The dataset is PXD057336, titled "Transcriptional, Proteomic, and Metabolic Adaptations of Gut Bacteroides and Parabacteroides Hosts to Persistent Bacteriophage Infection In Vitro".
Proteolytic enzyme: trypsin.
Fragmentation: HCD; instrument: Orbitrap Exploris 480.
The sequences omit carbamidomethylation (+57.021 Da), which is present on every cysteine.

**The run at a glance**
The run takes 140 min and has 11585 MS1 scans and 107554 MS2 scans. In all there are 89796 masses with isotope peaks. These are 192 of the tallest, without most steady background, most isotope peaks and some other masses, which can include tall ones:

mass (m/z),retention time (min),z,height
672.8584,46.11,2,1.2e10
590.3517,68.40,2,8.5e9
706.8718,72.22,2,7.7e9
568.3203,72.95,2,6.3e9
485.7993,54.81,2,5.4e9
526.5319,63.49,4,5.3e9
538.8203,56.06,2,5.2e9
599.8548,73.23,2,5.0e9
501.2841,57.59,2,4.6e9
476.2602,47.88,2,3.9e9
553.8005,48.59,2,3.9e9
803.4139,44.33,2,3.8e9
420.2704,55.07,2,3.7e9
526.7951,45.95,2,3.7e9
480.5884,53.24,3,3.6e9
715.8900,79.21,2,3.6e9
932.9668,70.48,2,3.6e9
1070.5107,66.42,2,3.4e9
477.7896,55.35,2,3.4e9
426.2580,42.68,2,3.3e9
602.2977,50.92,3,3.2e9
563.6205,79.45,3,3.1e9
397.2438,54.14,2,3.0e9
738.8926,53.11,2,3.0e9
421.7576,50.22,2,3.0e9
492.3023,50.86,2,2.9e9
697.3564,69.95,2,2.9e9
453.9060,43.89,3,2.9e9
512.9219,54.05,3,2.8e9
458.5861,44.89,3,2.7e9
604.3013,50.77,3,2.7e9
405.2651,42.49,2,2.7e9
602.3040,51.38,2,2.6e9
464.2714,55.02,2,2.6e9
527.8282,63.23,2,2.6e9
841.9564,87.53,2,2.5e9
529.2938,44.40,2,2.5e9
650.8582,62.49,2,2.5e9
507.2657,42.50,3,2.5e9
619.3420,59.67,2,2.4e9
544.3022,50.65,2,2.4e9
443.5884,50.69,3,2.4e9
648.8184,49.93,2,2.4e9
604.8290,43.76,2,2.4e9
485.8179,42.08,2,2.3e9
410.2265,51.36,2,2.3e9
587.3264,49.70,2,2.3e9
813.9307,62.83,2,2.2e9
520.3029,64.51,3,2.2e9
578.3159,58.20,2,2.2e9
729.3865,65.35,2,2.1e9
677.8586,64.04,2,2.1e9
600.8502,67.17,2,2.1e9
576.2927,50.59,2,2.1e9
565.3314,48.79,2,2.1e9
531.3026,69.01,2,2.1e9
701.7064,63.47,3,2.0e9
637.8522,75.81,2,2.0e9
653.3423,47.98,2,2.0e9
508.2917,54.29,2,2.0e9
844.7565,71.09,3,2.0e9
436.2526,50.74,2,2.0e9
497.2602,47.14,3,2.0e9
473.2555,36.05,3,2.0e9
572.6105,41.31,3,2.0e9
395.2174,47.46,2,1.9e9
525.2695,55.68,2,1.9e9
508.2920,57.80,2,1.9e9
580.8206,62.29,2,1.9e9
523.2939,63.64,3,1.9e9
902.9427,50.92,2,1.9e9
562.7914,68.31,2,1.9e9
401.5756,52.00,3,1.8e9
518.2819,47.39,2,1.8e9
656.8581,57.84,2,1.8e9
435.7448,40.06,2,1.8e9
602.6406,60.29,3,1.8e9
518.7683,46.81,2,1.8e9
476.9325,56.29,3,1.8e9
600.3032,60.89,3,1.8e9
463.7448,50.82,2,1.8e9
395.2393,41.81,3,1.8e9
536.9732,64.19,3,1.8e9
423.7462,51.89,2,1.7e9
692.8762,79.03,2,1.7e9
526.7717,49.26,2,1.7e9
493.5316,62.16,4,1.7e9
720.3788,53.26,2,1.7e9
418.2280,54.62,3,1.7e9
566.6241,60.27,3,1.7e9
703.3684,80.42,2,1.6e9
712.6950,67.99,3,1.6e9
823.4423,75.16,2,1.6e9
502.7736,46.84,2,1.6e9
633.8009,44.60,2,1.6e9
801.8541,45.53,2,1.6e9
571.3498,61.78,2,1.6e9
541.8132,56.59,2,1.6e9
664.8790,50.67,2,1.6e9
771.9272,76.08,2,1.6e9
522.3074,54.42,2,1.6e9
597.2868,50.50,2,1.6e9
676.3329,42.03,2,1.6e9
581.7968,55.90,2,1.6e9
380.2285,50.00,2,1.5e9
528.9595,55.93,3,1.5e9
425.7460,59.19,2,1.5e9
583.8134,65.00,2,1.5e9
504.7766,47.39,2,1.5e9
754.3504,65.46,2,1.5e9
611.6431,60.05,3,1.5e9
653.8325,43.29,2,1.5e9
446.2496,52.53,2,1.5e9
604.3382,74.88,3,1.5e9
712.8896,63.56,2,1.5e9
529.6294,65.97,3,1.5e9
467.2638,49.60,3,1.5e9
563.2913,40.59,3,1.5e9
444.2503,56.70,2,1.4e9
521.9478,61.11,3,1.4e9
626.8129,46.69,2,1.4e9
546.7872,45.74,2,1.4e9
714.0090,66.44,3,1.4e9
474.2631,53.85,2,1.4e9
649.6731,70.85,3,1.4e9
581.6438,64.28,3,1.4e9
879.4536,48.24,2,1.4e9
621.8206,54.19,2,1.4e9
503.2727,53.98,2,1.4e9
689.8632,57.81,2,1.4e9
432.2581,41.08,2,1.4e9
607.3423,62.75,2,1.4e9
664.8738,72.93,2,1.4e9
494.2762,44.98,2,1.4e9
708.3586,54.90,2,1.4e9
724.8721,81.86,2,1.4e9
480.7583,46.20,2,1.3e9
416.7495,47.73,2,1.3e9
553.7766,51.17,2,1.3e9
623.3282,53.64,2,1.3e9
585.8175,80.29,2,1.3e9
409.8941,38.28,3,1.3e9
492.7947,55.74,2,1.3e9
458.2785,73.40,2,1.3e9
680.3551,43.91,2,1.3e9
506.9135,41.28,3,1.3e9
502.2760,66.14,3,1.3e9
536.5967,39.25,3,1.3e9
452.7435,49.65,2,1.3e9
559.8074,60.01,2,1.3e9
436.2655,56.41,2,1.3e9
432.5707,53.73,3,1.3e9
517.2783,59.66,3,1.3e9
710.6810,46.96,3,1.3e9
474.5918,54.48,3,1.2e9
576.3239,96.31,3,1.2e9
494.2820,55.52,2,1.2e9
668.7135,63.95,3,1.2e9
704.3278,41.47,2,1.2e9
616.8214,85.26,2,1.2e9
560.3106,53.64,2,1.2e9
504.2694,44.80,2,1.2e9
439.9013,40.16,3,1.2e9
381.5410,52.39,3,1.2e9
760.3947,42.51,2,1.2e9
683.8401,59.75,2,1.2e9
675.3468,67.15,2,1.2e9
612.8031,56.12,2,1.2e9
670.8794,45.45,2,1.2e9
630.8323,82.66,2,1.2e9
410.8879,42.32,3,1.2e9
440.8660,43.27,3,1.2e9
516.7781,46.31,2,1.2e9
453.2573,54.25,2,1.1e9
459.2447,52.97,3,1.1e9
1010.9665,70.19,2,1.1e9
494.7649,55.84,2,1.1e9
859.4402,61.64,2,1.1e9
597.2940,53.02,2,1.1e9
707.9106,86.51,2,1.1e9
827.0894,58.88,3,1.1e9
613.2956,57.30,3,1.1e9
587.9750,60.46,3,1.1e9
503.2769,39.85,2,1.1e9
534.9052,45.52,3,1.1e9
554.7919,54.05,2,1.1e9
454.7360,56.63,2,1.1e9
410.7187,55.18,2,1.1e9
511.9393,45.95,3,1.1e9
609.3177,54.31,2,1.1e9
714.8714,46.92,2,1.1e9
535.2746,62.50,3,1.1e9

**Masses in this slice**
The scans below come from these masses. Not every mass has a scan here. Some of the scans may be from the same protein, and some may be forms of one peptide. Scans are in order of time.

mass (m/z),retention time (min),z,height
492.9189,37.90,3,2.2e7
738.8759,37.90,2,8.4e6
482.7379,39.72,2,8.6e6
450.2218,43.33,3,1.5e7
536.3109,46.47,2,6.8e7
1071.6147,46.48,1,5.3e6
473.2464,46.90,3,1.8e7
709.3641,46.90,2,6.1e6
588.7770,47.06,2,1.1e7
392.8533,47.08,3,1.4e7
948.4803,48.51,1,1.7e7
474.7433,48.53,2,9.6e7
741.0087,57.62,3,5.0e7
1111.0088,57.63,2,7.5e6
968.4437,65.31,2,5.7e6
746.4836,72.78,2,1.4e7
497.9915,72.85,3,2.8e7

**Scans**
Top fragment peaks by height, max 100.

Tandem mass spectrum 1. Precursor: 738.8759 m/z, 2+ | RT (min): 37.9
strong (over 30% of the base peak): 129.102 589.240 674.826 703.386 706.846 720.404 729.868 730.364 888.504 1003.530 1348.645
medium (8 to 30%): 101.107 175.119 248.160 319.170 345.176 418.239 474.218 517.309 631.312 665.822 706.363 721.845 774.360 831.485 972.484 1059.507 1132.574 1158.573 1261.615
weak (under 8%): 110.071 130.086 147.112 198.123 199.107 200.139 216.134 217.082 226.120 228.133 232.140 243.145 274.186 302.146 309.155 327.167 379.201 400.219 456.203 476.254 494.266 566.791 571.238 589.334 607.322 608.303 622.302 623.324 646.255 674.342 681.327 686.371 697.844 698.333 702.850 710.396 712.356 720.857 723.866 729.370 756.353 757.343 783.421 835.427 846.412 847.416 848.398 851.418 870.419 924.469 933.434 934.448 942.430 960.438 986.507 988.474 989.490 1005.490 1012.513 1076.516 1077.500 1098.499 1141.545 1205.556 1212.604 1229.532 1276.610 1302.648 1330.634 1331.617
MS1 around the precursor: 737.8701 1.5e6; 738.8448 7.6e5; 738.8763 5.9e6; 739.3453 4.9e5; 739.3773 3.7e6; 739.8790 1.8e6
Fragment matches: a1 = 101.107; y1 = 175.119; b2-18 = 198.123; b2-17 = 199.107; b2 = 216.134; int. SE = 217.082; y2 = 232.140; y3-17 = 302.146; y3 = 319.170; b3-18 = 327.167; b3 = 345.176; y4 = 418.239; b4-18 = 456.203; b4 = 474.218; y5 = 517.309; y10^2 = 566.791; b5-18 = 571.238; b5 = 589.240; y11-18^2 = 622.302; y11^2 = 631.312; y12-18^2 = 665.822; y12^2 = 674.826; y6 = 703.386; parent-18^2 = 729.868; parent-17^2 = 730.364; b7-18 = 756.353; b7 = 774.360; y7 = 831.485; y8 = 888.504; b8-18 = 942.430; b8 = 960.438; y9-17 = 986.507; y9 = 1003.530; b9 = 1059.507; y10 = 1132.574; b10-17 = 1141.545; b10 = 1158.573; y11 = 1261.615; y12-18 = 1330.634; y12-17 = 1331.617; y12 = 1348.645
Sequences that fit:
  KSEEDGKWVVSGR, probability 0.99
Protein: Large ribosomal subunit assembly factor BipA (typA, A0A6N2UYS3, Bacteroides intestinalis)
Likely also present: DM(ox)NKHIDEVMTK [z=2] - y1 = 147.112; y2 = 248.160; y3 = 379.201; y7 = 835.427; y8 = 972.484; b10 = 1229.532

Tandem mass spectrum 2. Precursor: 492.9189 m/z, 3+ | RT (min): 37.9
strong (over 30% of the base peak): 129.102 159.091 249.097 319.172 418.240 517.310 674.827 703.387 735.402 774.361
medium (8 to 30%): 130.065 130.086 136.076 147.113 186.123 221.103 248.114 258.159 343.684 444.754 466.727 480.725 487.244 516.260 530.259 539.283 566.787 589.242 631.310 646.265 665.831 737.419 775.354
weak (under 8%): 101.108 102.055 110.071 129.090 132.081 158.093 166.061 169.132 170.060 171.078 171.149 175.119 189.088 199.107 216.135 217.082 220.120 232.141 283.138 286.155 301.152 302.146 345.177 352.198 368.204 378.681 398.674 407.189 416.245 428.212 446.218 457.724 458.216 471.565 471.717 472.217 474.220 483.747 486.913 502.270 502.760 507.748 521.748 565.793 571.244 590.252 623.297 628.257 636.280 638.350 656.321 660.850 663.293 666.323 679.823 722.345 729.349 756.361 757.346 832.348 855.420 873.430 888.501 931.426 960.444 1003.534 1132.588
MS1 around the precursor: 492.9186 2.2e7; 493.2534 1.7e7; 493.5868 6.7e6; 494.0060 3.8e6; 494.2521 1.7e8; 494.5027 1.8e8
Same neutral mass as scan 1, in a different charge state and at about the same time. The peaks in common include that scan's y5, y6, y8, y9, y10, y10^2, y11^2 and y12^2.
Fragment matches: a1 = 101.108; Imm-E = 102.055; y1-17 = 158.093; Imm-W = 159.091; y1 = 175.119; int. GK = 186.123; int. SE-28 = 189.088; b2-17 = 199.107; b2 = 216.135; int. SE = 217.082; y2 = 232.141; int. WV-28 = 258.159; int. WV = 286.155; int. DGK = 301.152; y3-17 = 302.146; y3 = 319.172; y6-17^2 = 343.684; b3 = 345.177; y6^2 = 352.198; b7-18^2 = 378.681; y7^2 = 416.245; y4 = 418.240; y8^2 = 444.754; b8-18^2 = 471.717; b8-17^2 = 472.217; b4 = 474.220; b8^2 = 480.725; parent-18^3 = 486.913; parent-17^3 = 487.244; y9^2 = 502.270; y5 = 517.310; b9-17^2 = 521.748; b9^2 = 530.259; y10^2 = 566.787; b5-18 = 571.244; b5 = 589.242; b6-18 = 628.257; y11^2 = 631.310; b6 = 646.265; y12-18^2 = 665.831; y12-17^2 = 666.323; y12^2 = 674.827; y6 = 703.387; b7-18 = 756.361; b7-17 = 757.346; b7 = 774.361; y8 = 888.501; b8 = 960.444; y9 = 1003.534; y10 = 1132.588
Sequences that fit:
  KSEEDGKWVVSGR, probability 0.99
Protein: Large ribosomal subunit assembly factor BipA (typA, A0A6N2UYS3, Bacteroides intestinalis)

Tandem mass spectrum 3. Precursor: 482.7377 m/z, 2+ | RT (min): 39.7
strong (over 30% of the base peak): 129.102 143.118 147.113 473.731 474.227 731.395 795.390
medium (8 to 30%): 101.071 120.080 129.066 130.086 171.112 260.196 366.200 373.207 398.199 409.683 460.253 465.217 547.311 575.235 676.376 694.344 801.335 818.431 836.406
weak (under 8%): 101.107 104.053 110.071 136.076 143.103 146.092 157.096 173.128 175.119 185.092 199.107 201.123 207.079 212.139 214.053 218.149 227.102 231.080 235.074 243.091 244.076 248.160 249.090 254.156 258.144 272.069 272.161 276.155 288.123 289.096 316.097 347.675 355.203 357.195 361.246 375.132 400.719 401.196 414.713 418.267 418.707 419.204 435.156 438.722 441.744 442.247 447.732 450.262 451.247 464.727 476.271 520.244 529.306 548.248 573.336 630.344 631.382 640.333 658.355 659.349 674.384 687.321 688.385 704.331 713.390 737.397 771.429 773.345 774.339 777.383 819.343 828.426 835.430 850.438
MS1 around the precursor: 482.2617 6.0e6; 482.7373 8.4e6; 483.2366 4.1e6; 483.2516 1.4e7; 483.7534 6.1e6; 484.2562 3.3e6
Fragment matches: Imm-K = 101.107; Imm-M = 104.053; y1-18 = 129.102; y1-17 = 130.086; y1 = 147.113; y2-17 = 201.123; y2 = 218.149; b3-18 = 316.097; y4 = 418.267; parent-18^2 = 473.731; parent-17^2 = 474.227; y6 = 631.382; b8-17 = 801.335; y8 = 835.430
Sequences that fit:
  EGM(ox)NVSLAK, probability 0.60
  ELDMESLK, probability 0.05
Another sequence also explains some of the peaks.
Protein: Large ribosomal subunit assembly factor BipA (typA, A0A6N2UYS3, Bacteroides intestinalis), if the peptide is right
Likely also present: AVTM(ox)ADITK [z=2] - b2 = 171.112; y2 = 248.160; b3 = 272.161; y3 = 361.246; y4 = 476.271; y5 = 547.311; y6 = 694.344; y7 = 795.390

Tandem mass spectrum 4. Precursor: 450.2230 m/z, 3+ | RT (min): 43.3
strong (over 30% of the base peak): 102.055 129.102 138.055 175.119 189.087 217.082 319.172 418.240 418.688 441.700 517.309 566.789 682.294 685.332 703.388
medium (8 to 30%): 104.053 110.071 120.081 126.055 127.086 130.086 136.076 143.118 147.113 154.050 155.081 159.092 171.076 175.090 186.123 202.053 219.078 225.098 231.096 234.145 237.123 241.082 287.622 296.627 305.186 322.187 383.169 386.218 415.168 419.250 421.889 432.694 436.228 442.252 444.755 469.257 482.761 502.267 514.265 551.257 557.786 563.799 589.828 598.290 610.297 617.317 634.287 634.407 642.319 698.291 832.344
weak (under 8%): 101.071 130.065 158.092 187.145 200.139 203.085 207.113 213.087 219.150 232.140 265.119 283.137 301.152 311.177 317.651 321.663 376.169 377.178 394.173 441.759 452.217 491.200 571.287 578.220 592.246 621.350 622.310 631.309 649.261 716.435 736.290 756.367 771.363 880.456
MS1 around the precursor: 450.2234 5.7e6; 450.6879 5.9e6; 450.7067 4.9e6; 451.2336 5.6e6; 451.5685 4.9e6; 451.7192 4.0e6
Compared with scan 2, the neutral mass is about 128.09 Da lighter. The peaks in common include scan 2's y3, y4, y5, y6, y8^2, y9^2, y10^2 and y11^2. Moved by the same mass: scan 2's b3 to 217.082 (b2 here), b8 to 832.344 (b7 here).
Fragment matches: Imm-E = 102.055; y1-17 = 158.092; Imm-W = 159.092; y1 = 175.119; a2 = 189.087; b2 = 217.082; y2 = 232.140; int. DGK = 301.152; y3 = 319.172; y4 = 418.240; y8^2 = 444.755; y9^2 = 502.267; y5 = 517.309; y10-18^2 = 557.786; y10^2 = 566.789; y11-18^2 = 622.310; y11^2 = 631.309; y6 = 703.388; b7 = 832.344
Sequences that fit:
  SEEDGKWVVSGR, probability 0.99
Protein: Large ribosomal subunit assembly factor BipA (typA, A0A6N2UYS3, Bacteroides intestinalis)
Likely also present: THHDTASEFFR [z=3] - y2 = 322.187; b3 = 376.169; y3 = 469.257; b4 = 491.200; b5 = 592.246; y5 = 685.332; y6 = 756.367

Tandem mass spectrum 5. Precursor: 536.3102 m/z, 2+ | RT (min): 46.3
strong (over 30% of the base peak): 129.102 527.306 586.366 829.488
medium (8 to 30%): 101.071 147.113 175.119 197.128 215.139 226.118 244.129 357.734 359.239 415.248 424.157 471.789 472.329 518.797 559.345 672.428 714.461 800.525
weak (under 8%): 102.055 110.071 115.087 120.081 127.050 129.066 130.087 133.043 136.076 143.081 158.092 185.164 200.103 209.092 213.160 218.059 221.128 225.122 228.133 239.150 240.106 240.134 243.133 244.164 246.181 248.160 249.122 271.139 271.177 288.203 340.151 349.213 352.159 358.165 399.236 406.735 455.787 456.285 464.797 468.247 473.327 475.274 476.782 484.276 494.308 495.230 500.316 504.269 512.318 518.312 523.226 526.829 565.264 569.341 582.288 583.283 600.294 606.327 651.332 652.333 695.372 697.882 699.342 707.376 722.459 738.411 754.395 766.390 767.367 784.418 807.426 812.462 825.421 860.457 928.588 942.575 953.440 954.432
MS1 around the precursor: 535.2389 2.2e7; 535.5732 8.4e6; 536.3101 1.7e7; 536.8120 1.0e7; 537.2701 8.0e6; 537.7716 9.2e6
Fragment matches: a1 = 102.055; y1-17 = 158.092; y1 = 175.119; a2 = 215.139; b2-18 = 225.122; int. NL = 228.133; b2 = 243.133; int. DK = 244.129; y2-17 = 271.177; y2 = 288.203; b3-18 = 340.151; y6^2 = 357.734; y3 = 359.239; y7-17^2 = 406.735; y7^2 = 415.248; b4-18 = 468.247; y8^2 = 471.789; parent-18^2 = 527.306; y5-17 = 569.341; b5-18 = 582.288; y5 = 586.366; b5 = 600.294; b6-18 = 695.372; y6 = 714.461; b7 = 784.418; y7-17 = 812.462; y7 = 829.488; y8 = 942.575
Sequences that fit:
  ELDKNLALR, probability 0.99
Protein: Large ribosomal subunit assembly factor BipA (typA, A0A6N2UYS3, Bacteroides intestinalis)
Likely also present: HGDNVQDADFEEVK [z=3] - y1 = 147.113; y2 = 246.181; b4 = 424.157; y4 = 504.269; b5 = 523.226; y5 = 651.332

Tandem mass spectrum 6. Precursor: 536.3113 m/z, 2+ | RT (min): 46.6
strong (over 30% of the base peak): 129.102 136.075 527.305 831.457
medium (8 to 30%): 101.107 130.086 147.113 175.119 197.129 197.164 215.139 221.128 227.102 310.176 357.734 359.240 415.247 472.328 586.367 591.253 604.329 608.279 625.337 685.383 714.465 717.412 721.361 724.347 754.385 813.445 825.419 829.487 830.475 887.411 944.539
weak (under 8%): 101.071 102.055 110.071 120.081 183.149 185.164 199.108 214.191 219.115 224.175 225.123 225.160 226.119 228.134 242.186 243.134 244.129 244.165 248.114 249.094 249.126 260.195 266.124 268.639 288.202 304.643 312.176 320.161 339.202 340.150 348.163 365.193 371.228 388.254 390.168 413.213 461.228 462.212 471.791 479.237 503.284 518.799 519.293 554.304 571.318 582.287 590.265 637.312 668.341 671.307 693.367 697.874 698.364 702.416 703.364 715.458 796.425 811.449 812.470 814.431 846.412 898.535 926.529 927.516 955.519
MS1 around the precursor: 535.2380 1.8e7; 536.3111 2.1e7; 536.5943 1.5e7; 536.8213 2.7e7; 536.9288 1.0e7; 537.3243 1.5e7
The same precursor as scan 5 and at about the same time. The peaks in common include that scan's y2, y3, y5, y6, y6^2, y7, y7^2 and y8^2.
Fragment matches: Imm-K = 101.107; a1 = 102.055; y1 = 175.119; a2 = 215.139; b2-18 = 225.123; b2 = 243.134; y2 = 288.202; b3-18 = 340.150; y6^2 = 357.734; y3 = 359.240; y7^2 = 415.247; y8^2 = 471.791; y4 = 472.328; parent-18^2 = 527.305; b5-18 = 582.287; y5 = 586.367; y6 = 714.465; y7-17 = 812.470; y7 = 829.487
Sequences that fit:
  ELDKNLALR, probability 0.99
Protein: Large ribosomal subunit assembly factor BipA (typA, A0A6N2UYS3, Bacteroides intestinalis)
Likely also present: QHVNELYSTPEYK [z=3] - y1 = 147.113; b2 = 266.124; y2 = 310.176; b3 = 365.193; b4 = 479.237; b5 = 608.279; b6 = 721.361; y6 = 724.347; y7 = 887.411

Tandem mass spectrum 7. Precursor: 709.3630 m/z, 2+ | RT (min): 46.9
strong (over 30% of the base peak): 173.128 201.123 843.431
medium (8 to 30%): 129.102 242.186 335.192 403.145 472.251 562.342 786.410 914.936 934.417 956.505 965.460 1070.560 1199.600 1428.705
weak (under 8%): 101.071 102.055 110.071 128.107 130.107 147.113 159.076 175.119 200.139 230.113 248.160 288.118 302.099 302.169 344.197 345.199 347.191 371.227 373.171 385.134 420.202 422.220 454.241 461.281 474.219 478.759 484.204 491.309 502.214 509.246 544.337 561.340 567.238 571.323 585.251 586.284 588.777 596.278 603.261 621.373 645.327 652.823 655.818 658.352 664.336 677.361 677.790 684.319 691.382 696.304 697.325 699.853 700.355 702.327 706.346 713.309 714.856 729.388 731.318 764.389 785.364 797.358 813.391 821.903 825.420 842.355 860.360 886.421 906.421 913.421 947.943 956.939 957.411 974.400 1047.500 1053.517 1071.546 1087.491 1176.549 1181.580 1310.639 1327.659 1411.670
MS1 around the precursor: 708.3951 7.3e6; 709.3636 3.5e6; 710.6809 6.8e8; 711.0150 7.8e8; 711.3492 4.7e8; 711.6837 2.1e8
Fragment matches: Imm-E = 102.055; Imm-H = 110.071; y1 = 175.119; b2 = 242.186; b3 = 371.227; y4 = 420.202; y10^2 = 588.777; b5 = 621.373; y11^2 = 652.823; y6 = 696.304; parent-18^2 = 700.355; y7 = 797.358; y8 = 934.417; y9 = 1047.500; y10 = 1176.549
Sequences that fit:
  IKELHTFEGMGR, probability 0.90
Protein: Large ribosomal subunit assembly factor BipA (typA, A0A6N2UYS3, Bacteroides intestinalis)

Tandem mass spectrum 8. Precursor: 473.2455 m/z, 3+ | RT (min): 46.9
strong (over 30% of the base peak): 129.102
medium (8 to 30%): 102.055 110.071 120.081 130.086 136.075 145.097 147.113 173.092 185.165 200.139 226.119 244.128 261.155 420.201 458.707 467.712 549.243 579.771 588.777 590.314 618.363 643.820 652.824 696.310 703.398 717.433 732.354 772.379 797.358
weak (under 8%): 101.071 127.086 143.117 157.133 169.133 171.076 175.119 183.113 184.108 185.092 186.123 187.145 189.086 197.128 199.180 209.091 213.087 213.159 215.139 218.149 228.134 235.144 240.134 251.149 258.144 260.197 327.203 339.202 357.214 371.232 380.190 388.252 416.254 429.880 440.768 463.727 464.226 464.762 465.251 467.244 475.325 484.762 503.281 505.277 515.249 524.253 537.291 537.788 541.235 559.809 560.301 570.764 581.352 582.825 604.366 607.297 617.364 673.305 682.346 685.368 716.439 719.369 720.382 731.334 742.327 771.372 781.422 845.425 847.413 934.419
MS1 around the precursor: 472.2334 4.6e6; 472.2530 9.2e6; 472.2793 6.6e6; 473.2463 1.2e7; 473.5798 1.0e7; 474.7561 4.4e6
The same neutral mass as scan 7, at another charge and at about the same time. Shared peaks include scan 7's b3, y1, y4, y6, y7, y8, y10^2 and y11^2.
Fragment matches: Imm-E = 102.055; Imm-H = 110.071; Imm-F = 120.081; y1 = 175.119; b3 = 371.232; int. ELH = 380.190; y4 = 420.201; y8-18^2 = 458.707; parent-18^3 = 467.244; y8^2 = 467.712; y9-18^2 = 515.249; y9^2 = 524.253; y5 = 549.243; y10-18^2 = 579.771; y10^2 = 588.777; y11-18^2 = 643.820; y11^2 = 652.824; y6 = 696.310; y7 = 797.358; y8 = 934.419
Sequences that fit:
  IKELHTFEGMGR, probability 0.99
Protein: Large ribosomal subunit assembly factor BipA (typA, A0A6N2UYS3, Bacteroides intestinalis)

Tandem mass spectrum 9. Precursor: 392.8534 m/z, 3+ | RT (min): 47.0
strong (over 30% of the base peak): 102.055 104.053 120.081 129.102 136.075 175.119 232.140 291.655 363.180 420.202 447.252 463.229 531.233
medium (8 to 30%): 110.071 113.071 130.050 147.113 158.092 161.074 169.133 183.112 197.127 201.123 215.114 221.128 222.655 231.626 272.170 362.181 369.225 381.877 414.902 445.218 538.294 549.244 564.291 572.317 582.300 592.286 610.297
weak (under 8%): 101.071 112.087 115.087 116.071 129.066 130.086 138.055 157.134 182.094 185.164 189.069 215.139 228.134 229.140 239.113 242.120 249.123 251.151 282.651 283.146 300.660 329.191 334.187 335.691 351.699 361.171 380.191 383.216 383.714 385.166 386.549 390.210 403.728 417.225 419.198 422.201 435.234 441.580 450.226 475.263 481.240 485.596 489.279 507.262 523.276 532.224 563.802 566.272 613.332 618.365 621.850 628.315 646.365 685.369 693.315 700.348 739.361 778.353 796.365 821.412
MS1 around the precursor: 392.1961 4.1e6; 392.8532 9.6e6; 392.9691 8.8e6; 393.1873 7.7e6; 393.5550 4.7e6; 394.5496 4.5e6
Against scan 7, this peptide measures about 241.17 Da lighter. Recurring here: that scan's y1 and y4. Moved by the same mass: scan 7's b5 to 380.191 (b3 here).
Fragment matches: a1 = 102.055; Imm-M = 104.053; Imm-H = 110.071; Imm-R-17 = 112.087; Imm-F = 120.081; y1-17 = 158.092; int. GM-28 = 161.074; y1 = 175.119; y3^2 = 182.094; int. GM = 189.069; y2-17 = 215.114; a2 = 215.139; int. TF-28 = 221.128; y2 = 232.140; int. HT = 239.113; int. TF = 249.123; int. LH = 251.151; b3-18 = 362.181; y3 = 363.180; b3 = 380.191; y4 = 420.202; b4-18 = 463.229; b4 = 481.240; y5-18 = 531.233; y5 = 549.244; b5-18 = 610.297; b7-18 = 796.365
Sequences that fit:
  ELHTFEGMGR, probability 0.99
Protein: Large ribosomal subunit assembly factor BipA (typA, A0A6N2UYS3, Bacteroides intestinalis)

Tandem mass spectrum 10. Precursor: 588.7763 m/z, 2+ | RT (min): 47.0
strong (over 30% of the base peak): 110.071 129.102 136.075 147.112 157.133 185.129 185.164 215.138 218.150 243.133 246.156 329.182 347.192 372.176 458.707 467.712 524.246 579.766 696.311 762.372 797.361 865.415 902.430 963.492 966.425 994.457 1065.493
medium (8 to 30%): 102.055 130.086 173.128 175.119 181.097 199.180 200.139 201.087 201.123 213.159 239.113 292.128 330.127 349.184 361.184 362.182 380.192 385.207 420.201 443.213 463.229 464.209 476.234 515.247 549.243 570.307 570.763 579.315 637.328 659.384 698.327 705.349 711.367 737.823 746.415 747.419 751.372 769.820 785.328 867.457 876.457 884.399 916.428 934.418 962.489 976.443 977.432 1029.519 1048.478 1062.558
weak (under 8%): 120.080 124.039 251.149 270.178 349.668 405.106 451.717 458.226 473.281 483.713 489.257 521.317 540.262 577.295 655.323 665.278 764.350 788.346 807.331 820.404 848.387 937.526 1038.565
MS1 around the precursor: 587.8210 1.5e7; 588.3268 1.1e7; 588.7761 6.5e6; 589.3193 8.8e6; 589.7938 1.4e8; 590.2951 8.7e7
The same neutral mass as scan 9, in a different charge state and at about the same time. Shared peaks include scan 9's b3, y1, y4 and y5.
Fragment matches: a1 = 102.055; Imm-H = 110.071; Imm-F = 120.080; y1 = 175.119; a2 = 215.138; b2 = 243.133; b3-18 = 362.182; b3 = 380.192; y4 = 420.201; y8-18^2 = 458.707; b4-18 = 463.229; b8-18^2 = 464.209; y8^2 = 467.712; y9-18^2 = 515.247; y5 = 549.243; parent-18^2 = 579.766; y6 = 696.311; y7 = 797.361; y8 = 934.418
Sequences that fit:
  ELHTFEGMGR, probability 0.99
Protein: Large ribosomal subunit assembly factor BipA (typA, A0A6N2UYS3, Bacteroides intestinalis)
Likely also present: IVSESSVAAGVR [z=2] - b2 = 213.159; y5 = 473.281; y7 = 659.384; y8 = 746.415; y10 = 962.489

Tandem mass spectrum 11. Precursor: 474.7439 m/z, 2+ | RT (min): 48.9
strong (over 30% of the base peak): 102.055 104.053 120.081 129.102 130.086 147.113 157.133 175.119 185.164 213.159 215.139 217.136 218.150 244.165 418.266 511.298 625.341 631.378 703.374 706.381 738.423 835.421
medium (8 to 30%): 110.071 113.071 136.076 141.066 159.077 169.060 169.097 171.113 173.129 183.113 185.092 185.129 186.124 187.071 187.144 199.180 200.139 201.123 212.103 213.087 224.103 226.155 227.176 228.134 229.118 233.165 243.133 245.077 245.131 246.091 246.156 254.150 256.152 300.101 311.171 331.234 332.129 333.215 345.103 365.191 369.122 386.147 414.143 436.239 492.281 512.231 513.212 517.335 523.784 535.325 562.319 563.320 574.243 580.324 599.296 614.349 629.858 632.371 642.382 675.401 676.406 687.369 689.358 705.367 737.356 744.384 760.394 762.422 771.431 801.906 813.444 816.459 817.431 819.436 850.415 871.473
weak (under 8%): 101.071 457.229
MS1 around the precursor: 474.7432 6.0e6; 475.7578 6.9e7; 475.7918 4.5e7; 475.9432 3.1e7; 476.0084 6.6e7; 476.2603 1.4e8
Fragment matches: a1 = 102.055; Imm-M = 104.053; y1-18 = 129.102; y1-17 = 130.086; y1 = 147.113; a2 = 159.077; b2-18 = 169.060; b2 = 187.071; y2-18 = 200.139; y2-17 = 201.123; y2 = 218.150; b3-18 = 300.101; y3 = 331.234; b4-18 = 414.143; y4 = 418.266; b5-18 = 513.212; y5 = 517.335; y6-17 = 614.349; y6 = 631.378; y7 = 762.422; y8 = 819.436
Sequences that fit:
  EGMNVSLAK, probability 0.99
Protein: Large ribosomal subunit assembly factor BipA (typA, A0A6N2UYS3, Bacteroides intestinalis)

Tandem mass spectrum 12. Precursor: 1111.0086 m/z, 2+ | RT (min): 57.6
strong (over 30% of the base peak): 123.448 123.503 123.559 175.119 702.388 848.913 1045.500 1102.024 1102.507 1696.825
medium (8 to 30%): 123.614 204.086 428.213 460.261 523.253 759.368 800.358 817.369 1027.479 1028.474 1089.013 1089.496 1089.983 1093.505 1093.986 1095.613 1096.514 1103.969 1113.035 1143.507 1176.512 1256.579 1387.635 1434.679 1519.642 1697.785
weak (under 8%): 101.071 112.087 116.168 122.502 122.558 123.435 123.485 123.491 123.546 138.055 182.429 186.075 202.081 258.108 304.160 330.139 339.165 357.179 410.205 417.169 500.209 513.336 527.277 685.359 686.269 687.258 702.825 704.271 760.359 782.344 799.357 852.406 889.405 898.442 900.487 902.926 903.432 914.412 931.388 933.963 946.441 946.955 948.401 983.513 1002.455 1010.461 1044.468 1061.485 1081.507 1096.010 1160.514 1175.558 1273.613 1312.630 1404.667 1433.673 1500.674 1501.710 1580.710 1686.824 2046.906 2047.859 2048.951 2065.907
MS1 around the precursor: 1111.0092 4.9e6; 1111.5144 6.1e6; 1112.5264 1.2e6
Fragment matches: Imm-Q = 101.071; Imm-R-17 = 112.087; y1 = 175.119; b2 = 202.081; y2 = 304.160; b3 = 330.139; b4 = 417.169; y3 = 460.261; b5-18 = 500.209; y5-17 = 685.359; b7-18 = 686.269; b7-17 = 687.258; y5 = 702.388; y11^2 = 702.825; b7 = 704.271; y12^2 = 759.368; b8-18 = 799.357; b8-17 = 800.358; b8 = 817.369; y14^2 = 852.406; y15^2 = 902.926; y15^2+i = 903.432; b9-17 = 931.388; y16^2 = 946.441; b9 = 948.401; y17^2 = 1010.461; y8-18 = 1027.479; y8-17 = 1028.474; b10-17 = 1044.468; y8 = 1045.500; b10 = 1061.485; parent-18^2 = 1102.024; parent-17^2 = 1102.507; y9-17 = 1143.507; y9 = 1160.514; b11 = 1176.512; y10-17 = 1256.579; y10 = 1273.613; y11-17 = 1387.635; y11 = 1404.667; b14 = 1519.642; b18 = 2046.906
Sequences that fit:
  SNQSTGELMLDNNDLERER, probability 0.99
Protein: Large ribosomal subunit assembly factor BipA (typA, A0A6N2UYS3, Bacteroides intestinalis)

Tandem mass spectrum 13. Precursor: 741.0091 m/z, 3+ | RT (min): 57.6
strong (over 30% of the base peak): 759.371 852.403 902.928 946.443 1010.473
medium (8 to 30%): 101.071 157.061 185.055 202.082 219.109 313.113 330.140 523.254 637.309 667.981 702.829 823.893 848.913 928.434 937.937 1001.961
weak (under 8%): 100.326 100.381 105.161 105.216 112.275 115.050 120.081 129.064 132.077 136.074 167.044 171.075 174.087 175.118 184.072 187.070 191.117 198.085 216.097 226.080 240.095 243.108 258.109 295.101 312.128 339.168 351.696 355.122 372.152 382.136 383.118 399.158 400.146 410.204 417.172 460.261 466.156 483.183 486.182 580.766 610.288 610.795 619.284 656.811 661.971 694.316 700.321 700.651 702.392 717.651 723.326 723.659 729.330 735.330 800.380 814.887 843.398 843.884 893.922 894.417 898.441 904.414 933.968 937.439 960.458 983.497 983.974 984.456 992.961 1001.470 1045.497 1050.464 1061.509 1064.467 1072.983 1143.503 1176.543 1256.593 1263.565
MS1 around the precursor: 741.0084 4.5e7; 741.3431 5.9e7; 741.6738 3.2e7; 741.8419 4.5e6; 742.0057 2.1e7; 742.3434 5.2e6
The same neutral mass as scan 12, in a different charge state and at about the same time. The peaks in common include scan 12's y5, y8, y11^2, y12^2, y14^2, y15^2, y16^2 and y17^2.
Fragment matches: Imm-Q = 101.071; a2 = 174.087; y1 = 175.118; b2-18 = 184.072; b2-17 = 185.055; int. GE = 187.070; int. QS-18 = 198.085; b2 = 202.082; int. QS = 216.097; int. NQ = 243.108; b3-18 = 312.128; b3-17 = 313.113; b3 = 330.140; y5^2 = 351.696; b4-18 = 399.158; b4-17 = 400.146; b4 = 417.172; y3 = 460.261; y8^2 = 523.254; y9^2 = 580.766; y10^2 = 637.309; y11-17^2 = 694.316; y5 = 702.392; y11^2 = 702.829; parent-17^3 = 735.330; y12^2 = 759.371; y13-18^2 = 814.887; y13^2 = 823.893; y14-18^2 = 843.398; y14-17^2 = 843.884; y14^2 = 852.403; y15-18^2 = 893.922; y15-17^2 = 894.417; y15^2 = 902.928; y16-18^2 = 937.439; y16-17^2 = 937.937; y16^2 = 946.443; y17-18^2 = 1001.470; y17-17^2 = 1001.961; y17^2 = 1010.473; y8 = 1045.497; y9-17 = 1143.503; y10-17 = 1256.593
Sequences that fit:
  SNQSTGELMLDNNDLERER, probability 0.99
Protein: Large ribosomal subunit assembly factor BipA (typA, A0A6N2UYS3, Bacteroides intestinalis)
Likely also present: FASDTDEEVEAIR [z=2] - y8 = 960.458; y9 = 1061.509; y10 = 1176.543; y11 = 1263.565

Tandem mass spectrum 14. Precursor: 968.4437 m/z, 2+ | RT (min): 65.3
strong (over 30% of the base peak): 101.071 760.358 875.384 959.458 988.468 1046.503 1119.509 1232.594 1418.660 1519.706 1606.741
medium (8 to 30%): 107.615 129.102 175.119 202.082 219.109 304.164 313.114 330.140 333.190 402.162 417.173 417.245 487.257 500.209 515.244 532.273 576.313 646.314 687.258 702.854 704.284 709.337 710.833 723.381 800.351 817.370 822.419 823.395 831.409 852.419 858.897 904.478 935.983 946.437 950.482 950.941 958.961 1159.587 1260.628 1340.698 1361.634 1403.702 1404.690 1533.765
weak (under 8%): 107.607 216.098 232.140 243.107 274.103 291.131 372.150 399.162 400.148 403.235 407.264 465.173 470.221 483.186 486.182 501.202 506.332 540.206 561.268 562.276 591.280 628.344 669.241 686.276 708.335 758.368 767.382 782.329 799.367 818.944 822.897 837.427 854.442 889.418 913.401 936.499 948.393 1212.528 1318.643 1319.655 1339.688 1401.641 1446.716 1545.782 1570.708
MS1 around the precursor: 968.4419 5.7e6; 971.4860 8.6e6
Compared with scan 12, this peptide measures about 285.13 Da lighter. The peaks in common include scan 12's b2, b3, b4, b7, b8, y1 and y2. Moved by the same mass: that scan's y8 to 760.358 (y6 here), y9 to 875.384 (y7 here), y10 to 988.468 (y8 here).
Fragment matches: Imm-Q = 101.071; y1 = 175.119; b2 = 202.082; int. QS = 216.098; int. NQ = 243.107; y2 = 304.164; b3-17 = 313.114; b3 = 330.140; b4-18 = 399.162; b4-17 = 400.148; b4 = 417.173; y3 = 417.245; int. ELML = 487.257; b5-18 = 500.209; y4-17 = 515.244; y4 = 532.273; y5 = 646.314; b7-18 = 686.276; b7-17 = 687.258; b7 = 704.284; y6 = 760.358; b8 = 817.370; y15-18^2 = 858.897; y7 = 875.384; y8 = 988.468; y9 = 1119.509; y10 = 1232.594; y11 = 1361.634; y12-17 = 1401.641; y12 = 1418.660; y13 = 1519.706; y14 = 1606.741
Sequences that fit:
  SNQSTGELMLDNNDLER, probability 0.99
Protein: Large ribosomal subunit assembly factor BipA (typA, A0A6N2UYS3, Bacteroides intestinalis)
Likely also present: TGDQICTLGHEFGSVTGR [z=2] - y2 = 232.140; b3 = 274.103; y3 = 333.190; b4 = 402.162; y6 = 576.313; y7 = 723.381; y8 = 852.419; y10 = 1046.503; y11 = 1159.587; b11 = 1212.528; y12 = 1260.628

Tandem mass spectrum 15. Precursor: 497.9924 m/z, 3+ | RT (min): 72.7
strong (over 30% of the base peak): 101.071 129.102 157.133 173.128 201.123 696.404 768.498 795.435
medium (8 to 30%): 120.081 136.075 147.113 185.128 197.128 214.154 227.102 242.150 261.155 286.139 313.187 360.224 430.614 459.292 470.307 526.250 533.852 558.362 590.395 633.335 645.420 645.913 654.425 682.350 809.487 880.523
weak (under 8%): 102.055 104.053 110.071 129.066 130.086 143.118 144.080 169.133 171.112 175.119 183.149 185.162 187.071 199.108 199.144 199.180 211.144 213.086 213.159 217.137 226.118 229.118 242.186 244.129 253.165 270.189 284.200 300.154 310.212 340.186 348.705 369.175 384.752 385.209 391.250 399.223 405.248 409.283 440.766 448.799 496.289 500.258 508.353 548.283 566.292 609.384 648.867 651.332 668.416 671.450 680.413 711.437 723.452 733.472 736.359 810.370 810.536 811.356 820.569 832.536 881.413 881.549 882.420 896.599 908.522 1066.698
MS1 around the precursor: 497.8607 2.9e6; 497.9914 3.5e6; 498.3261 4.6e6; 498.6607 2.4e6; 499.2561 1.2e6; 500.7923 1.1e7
Fragment matches: Imm-Q = 101.071; y1-18 = 129.102; y1-17 = 130.086; y1 = 147.113; a2 = 157.133; b2 = 185.128; y2-17 = 244.129; y2 = 261.155; int. PIV = 310.212; b3 = 313.187; y3 = 360.224; y7^2 = 384.752; int. PIVV = 409.283; y8^2 = 448.799; y4 = 459.292; int. PIVVV = 508.353; y10^2 = 533.852; y5 = 558.362; y11^2 = 590.395; y12-17^2 = 645.913; y12^2 = 654.425; y6 = 671.450; y7 = 768.498; y8 = 896.599; y10 = 1066.698
Sequences that fit:
  ALQIGLKPIVVVNK, probability 0.99
Protein: Large ribosomal subunit assembly factor BipA (typA, A0A6N2UYS3, Bacteroides intestinalis)

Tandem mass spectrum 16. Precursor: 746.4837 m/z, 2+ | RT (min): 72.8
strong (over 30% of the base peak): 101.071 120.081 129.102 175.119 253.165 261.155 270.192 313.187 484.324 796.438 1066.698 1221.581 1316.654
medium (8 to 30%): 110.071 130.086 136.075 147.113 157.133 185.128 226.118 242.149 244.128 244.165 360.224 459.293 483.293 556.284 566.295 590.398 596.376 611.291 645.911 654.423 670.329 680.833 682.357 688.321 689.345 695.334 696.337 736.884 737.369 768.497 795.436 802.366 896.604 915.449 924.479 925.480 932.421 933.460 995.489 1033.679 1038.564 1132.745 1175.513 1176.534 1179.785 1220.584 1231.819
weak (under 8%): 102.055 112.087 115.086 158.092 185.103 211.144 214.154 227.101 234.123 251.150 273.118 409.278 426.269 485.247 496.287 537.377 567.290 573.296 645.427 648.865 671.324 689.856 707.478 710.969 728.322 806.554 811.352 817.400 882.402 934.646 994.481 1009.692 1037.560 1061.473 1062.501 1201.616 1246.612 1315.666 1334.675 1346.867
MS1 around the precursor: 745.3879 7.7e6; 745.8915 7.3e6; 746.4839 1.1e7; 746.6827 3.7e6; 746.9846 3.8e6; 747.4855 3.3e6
Same neutral mass as scan 15, at another charge and at about the same time. The peaks in common include that scan's y2, y3, y4, y7, y8, y10, y11^2 and y12^2.
Fragment matches: Imm-Q = 101.071; y1-18 = 129.102; y1-17 = 130.086; y1 = 147.113; a2 = 157.133; b2 = 185.128; y2-17 = 244.128; y2 = 261.155; b3 = 313.187; y3 = 360.224; int. PIVV = 409.278; b4 = 426.269; y4 = 459.293; b5 = 483.293; y11^2 = 590.398; b6 = 596.376; y12-17^2 = 645.911; y12^2 = 654.423; y13^2 = 710.969; y7 = 768.497; y8 = 896.604; b10 = 1033.679; y10 = 1066.698; b11 = 1132.745; y11 = 1179.785; b12 = 1231.819
Sequences that fit:
  ALQIGLKPIVVVNK, probability 0.99
Protein: Large ribosomal subunit assembly factor BipA (typA, A0A6N2UYS3, Bacteroides intestinalis)
Likely also present: HLYAANFDENFLNDQSNPK [z=3] - y2 = 244.165; b2 = 251.150; b5 = 556.284; y5 = 573.296; b6 = 670.329; y6 = 688.321; y7 = 802.366; b7 = 817.400; y8 = 915.449; b8 = 932.421; b9 = 1061.473; b10 = 1175.513

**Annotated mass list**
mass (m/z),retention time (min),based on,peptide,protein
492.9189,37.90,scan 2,KSEEDGKWVVSGR,typA
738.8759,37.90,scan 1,KSEEDGKWVVSGR,typA
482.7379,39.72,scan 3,EGM(ox)NVSLAK (uncertain),"typA, if the peptide is right"
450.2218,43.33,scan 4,SEEDGKWVVSGR,typA
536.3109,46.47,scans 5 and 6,ELDKNLALR,typA
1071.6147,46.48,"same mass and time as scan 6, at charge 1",ELDKNLALR,typA
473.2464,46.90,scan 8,IKELHTFEGMGR,typA
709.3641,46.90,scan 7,IKELHTFEGMGR,typA
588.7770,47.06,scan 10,ELHTFEGMGR,typA
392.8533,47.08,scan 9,ELHTFEGMGR,typA
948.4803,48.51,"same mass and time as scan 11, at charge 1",EGMNVSLAK,typA
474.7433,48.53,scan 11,EGMNVSLAK,typA
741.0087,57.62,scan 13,SNQSTGELMLDNNDLERER,typA
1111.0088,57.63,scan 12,SNQSTGELMLDNNDLERER,typA
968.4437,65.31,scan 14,SNQSTGELMLDNNDLER,typA
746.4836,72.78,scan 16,ALQIGLKPIVVVNK,typA
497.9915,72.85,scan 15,ALQIGLKPIVVVNK,typA

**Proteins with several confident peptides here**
- Scans 1, 2, 4, 5, 6, 7, 8, 9, 10, 11, 12, 13, 14, 15 and 16: 9 peptides of Large ribosomal subunit assembly factor BipA (typA, A0A6N2UYS3, Bacteroides intestinalis). These scans cover residues 61-79, 143-156, 259-267, 277-288, 364-372 and 375-387 of its 627 residues. Scan 3 may belong here too.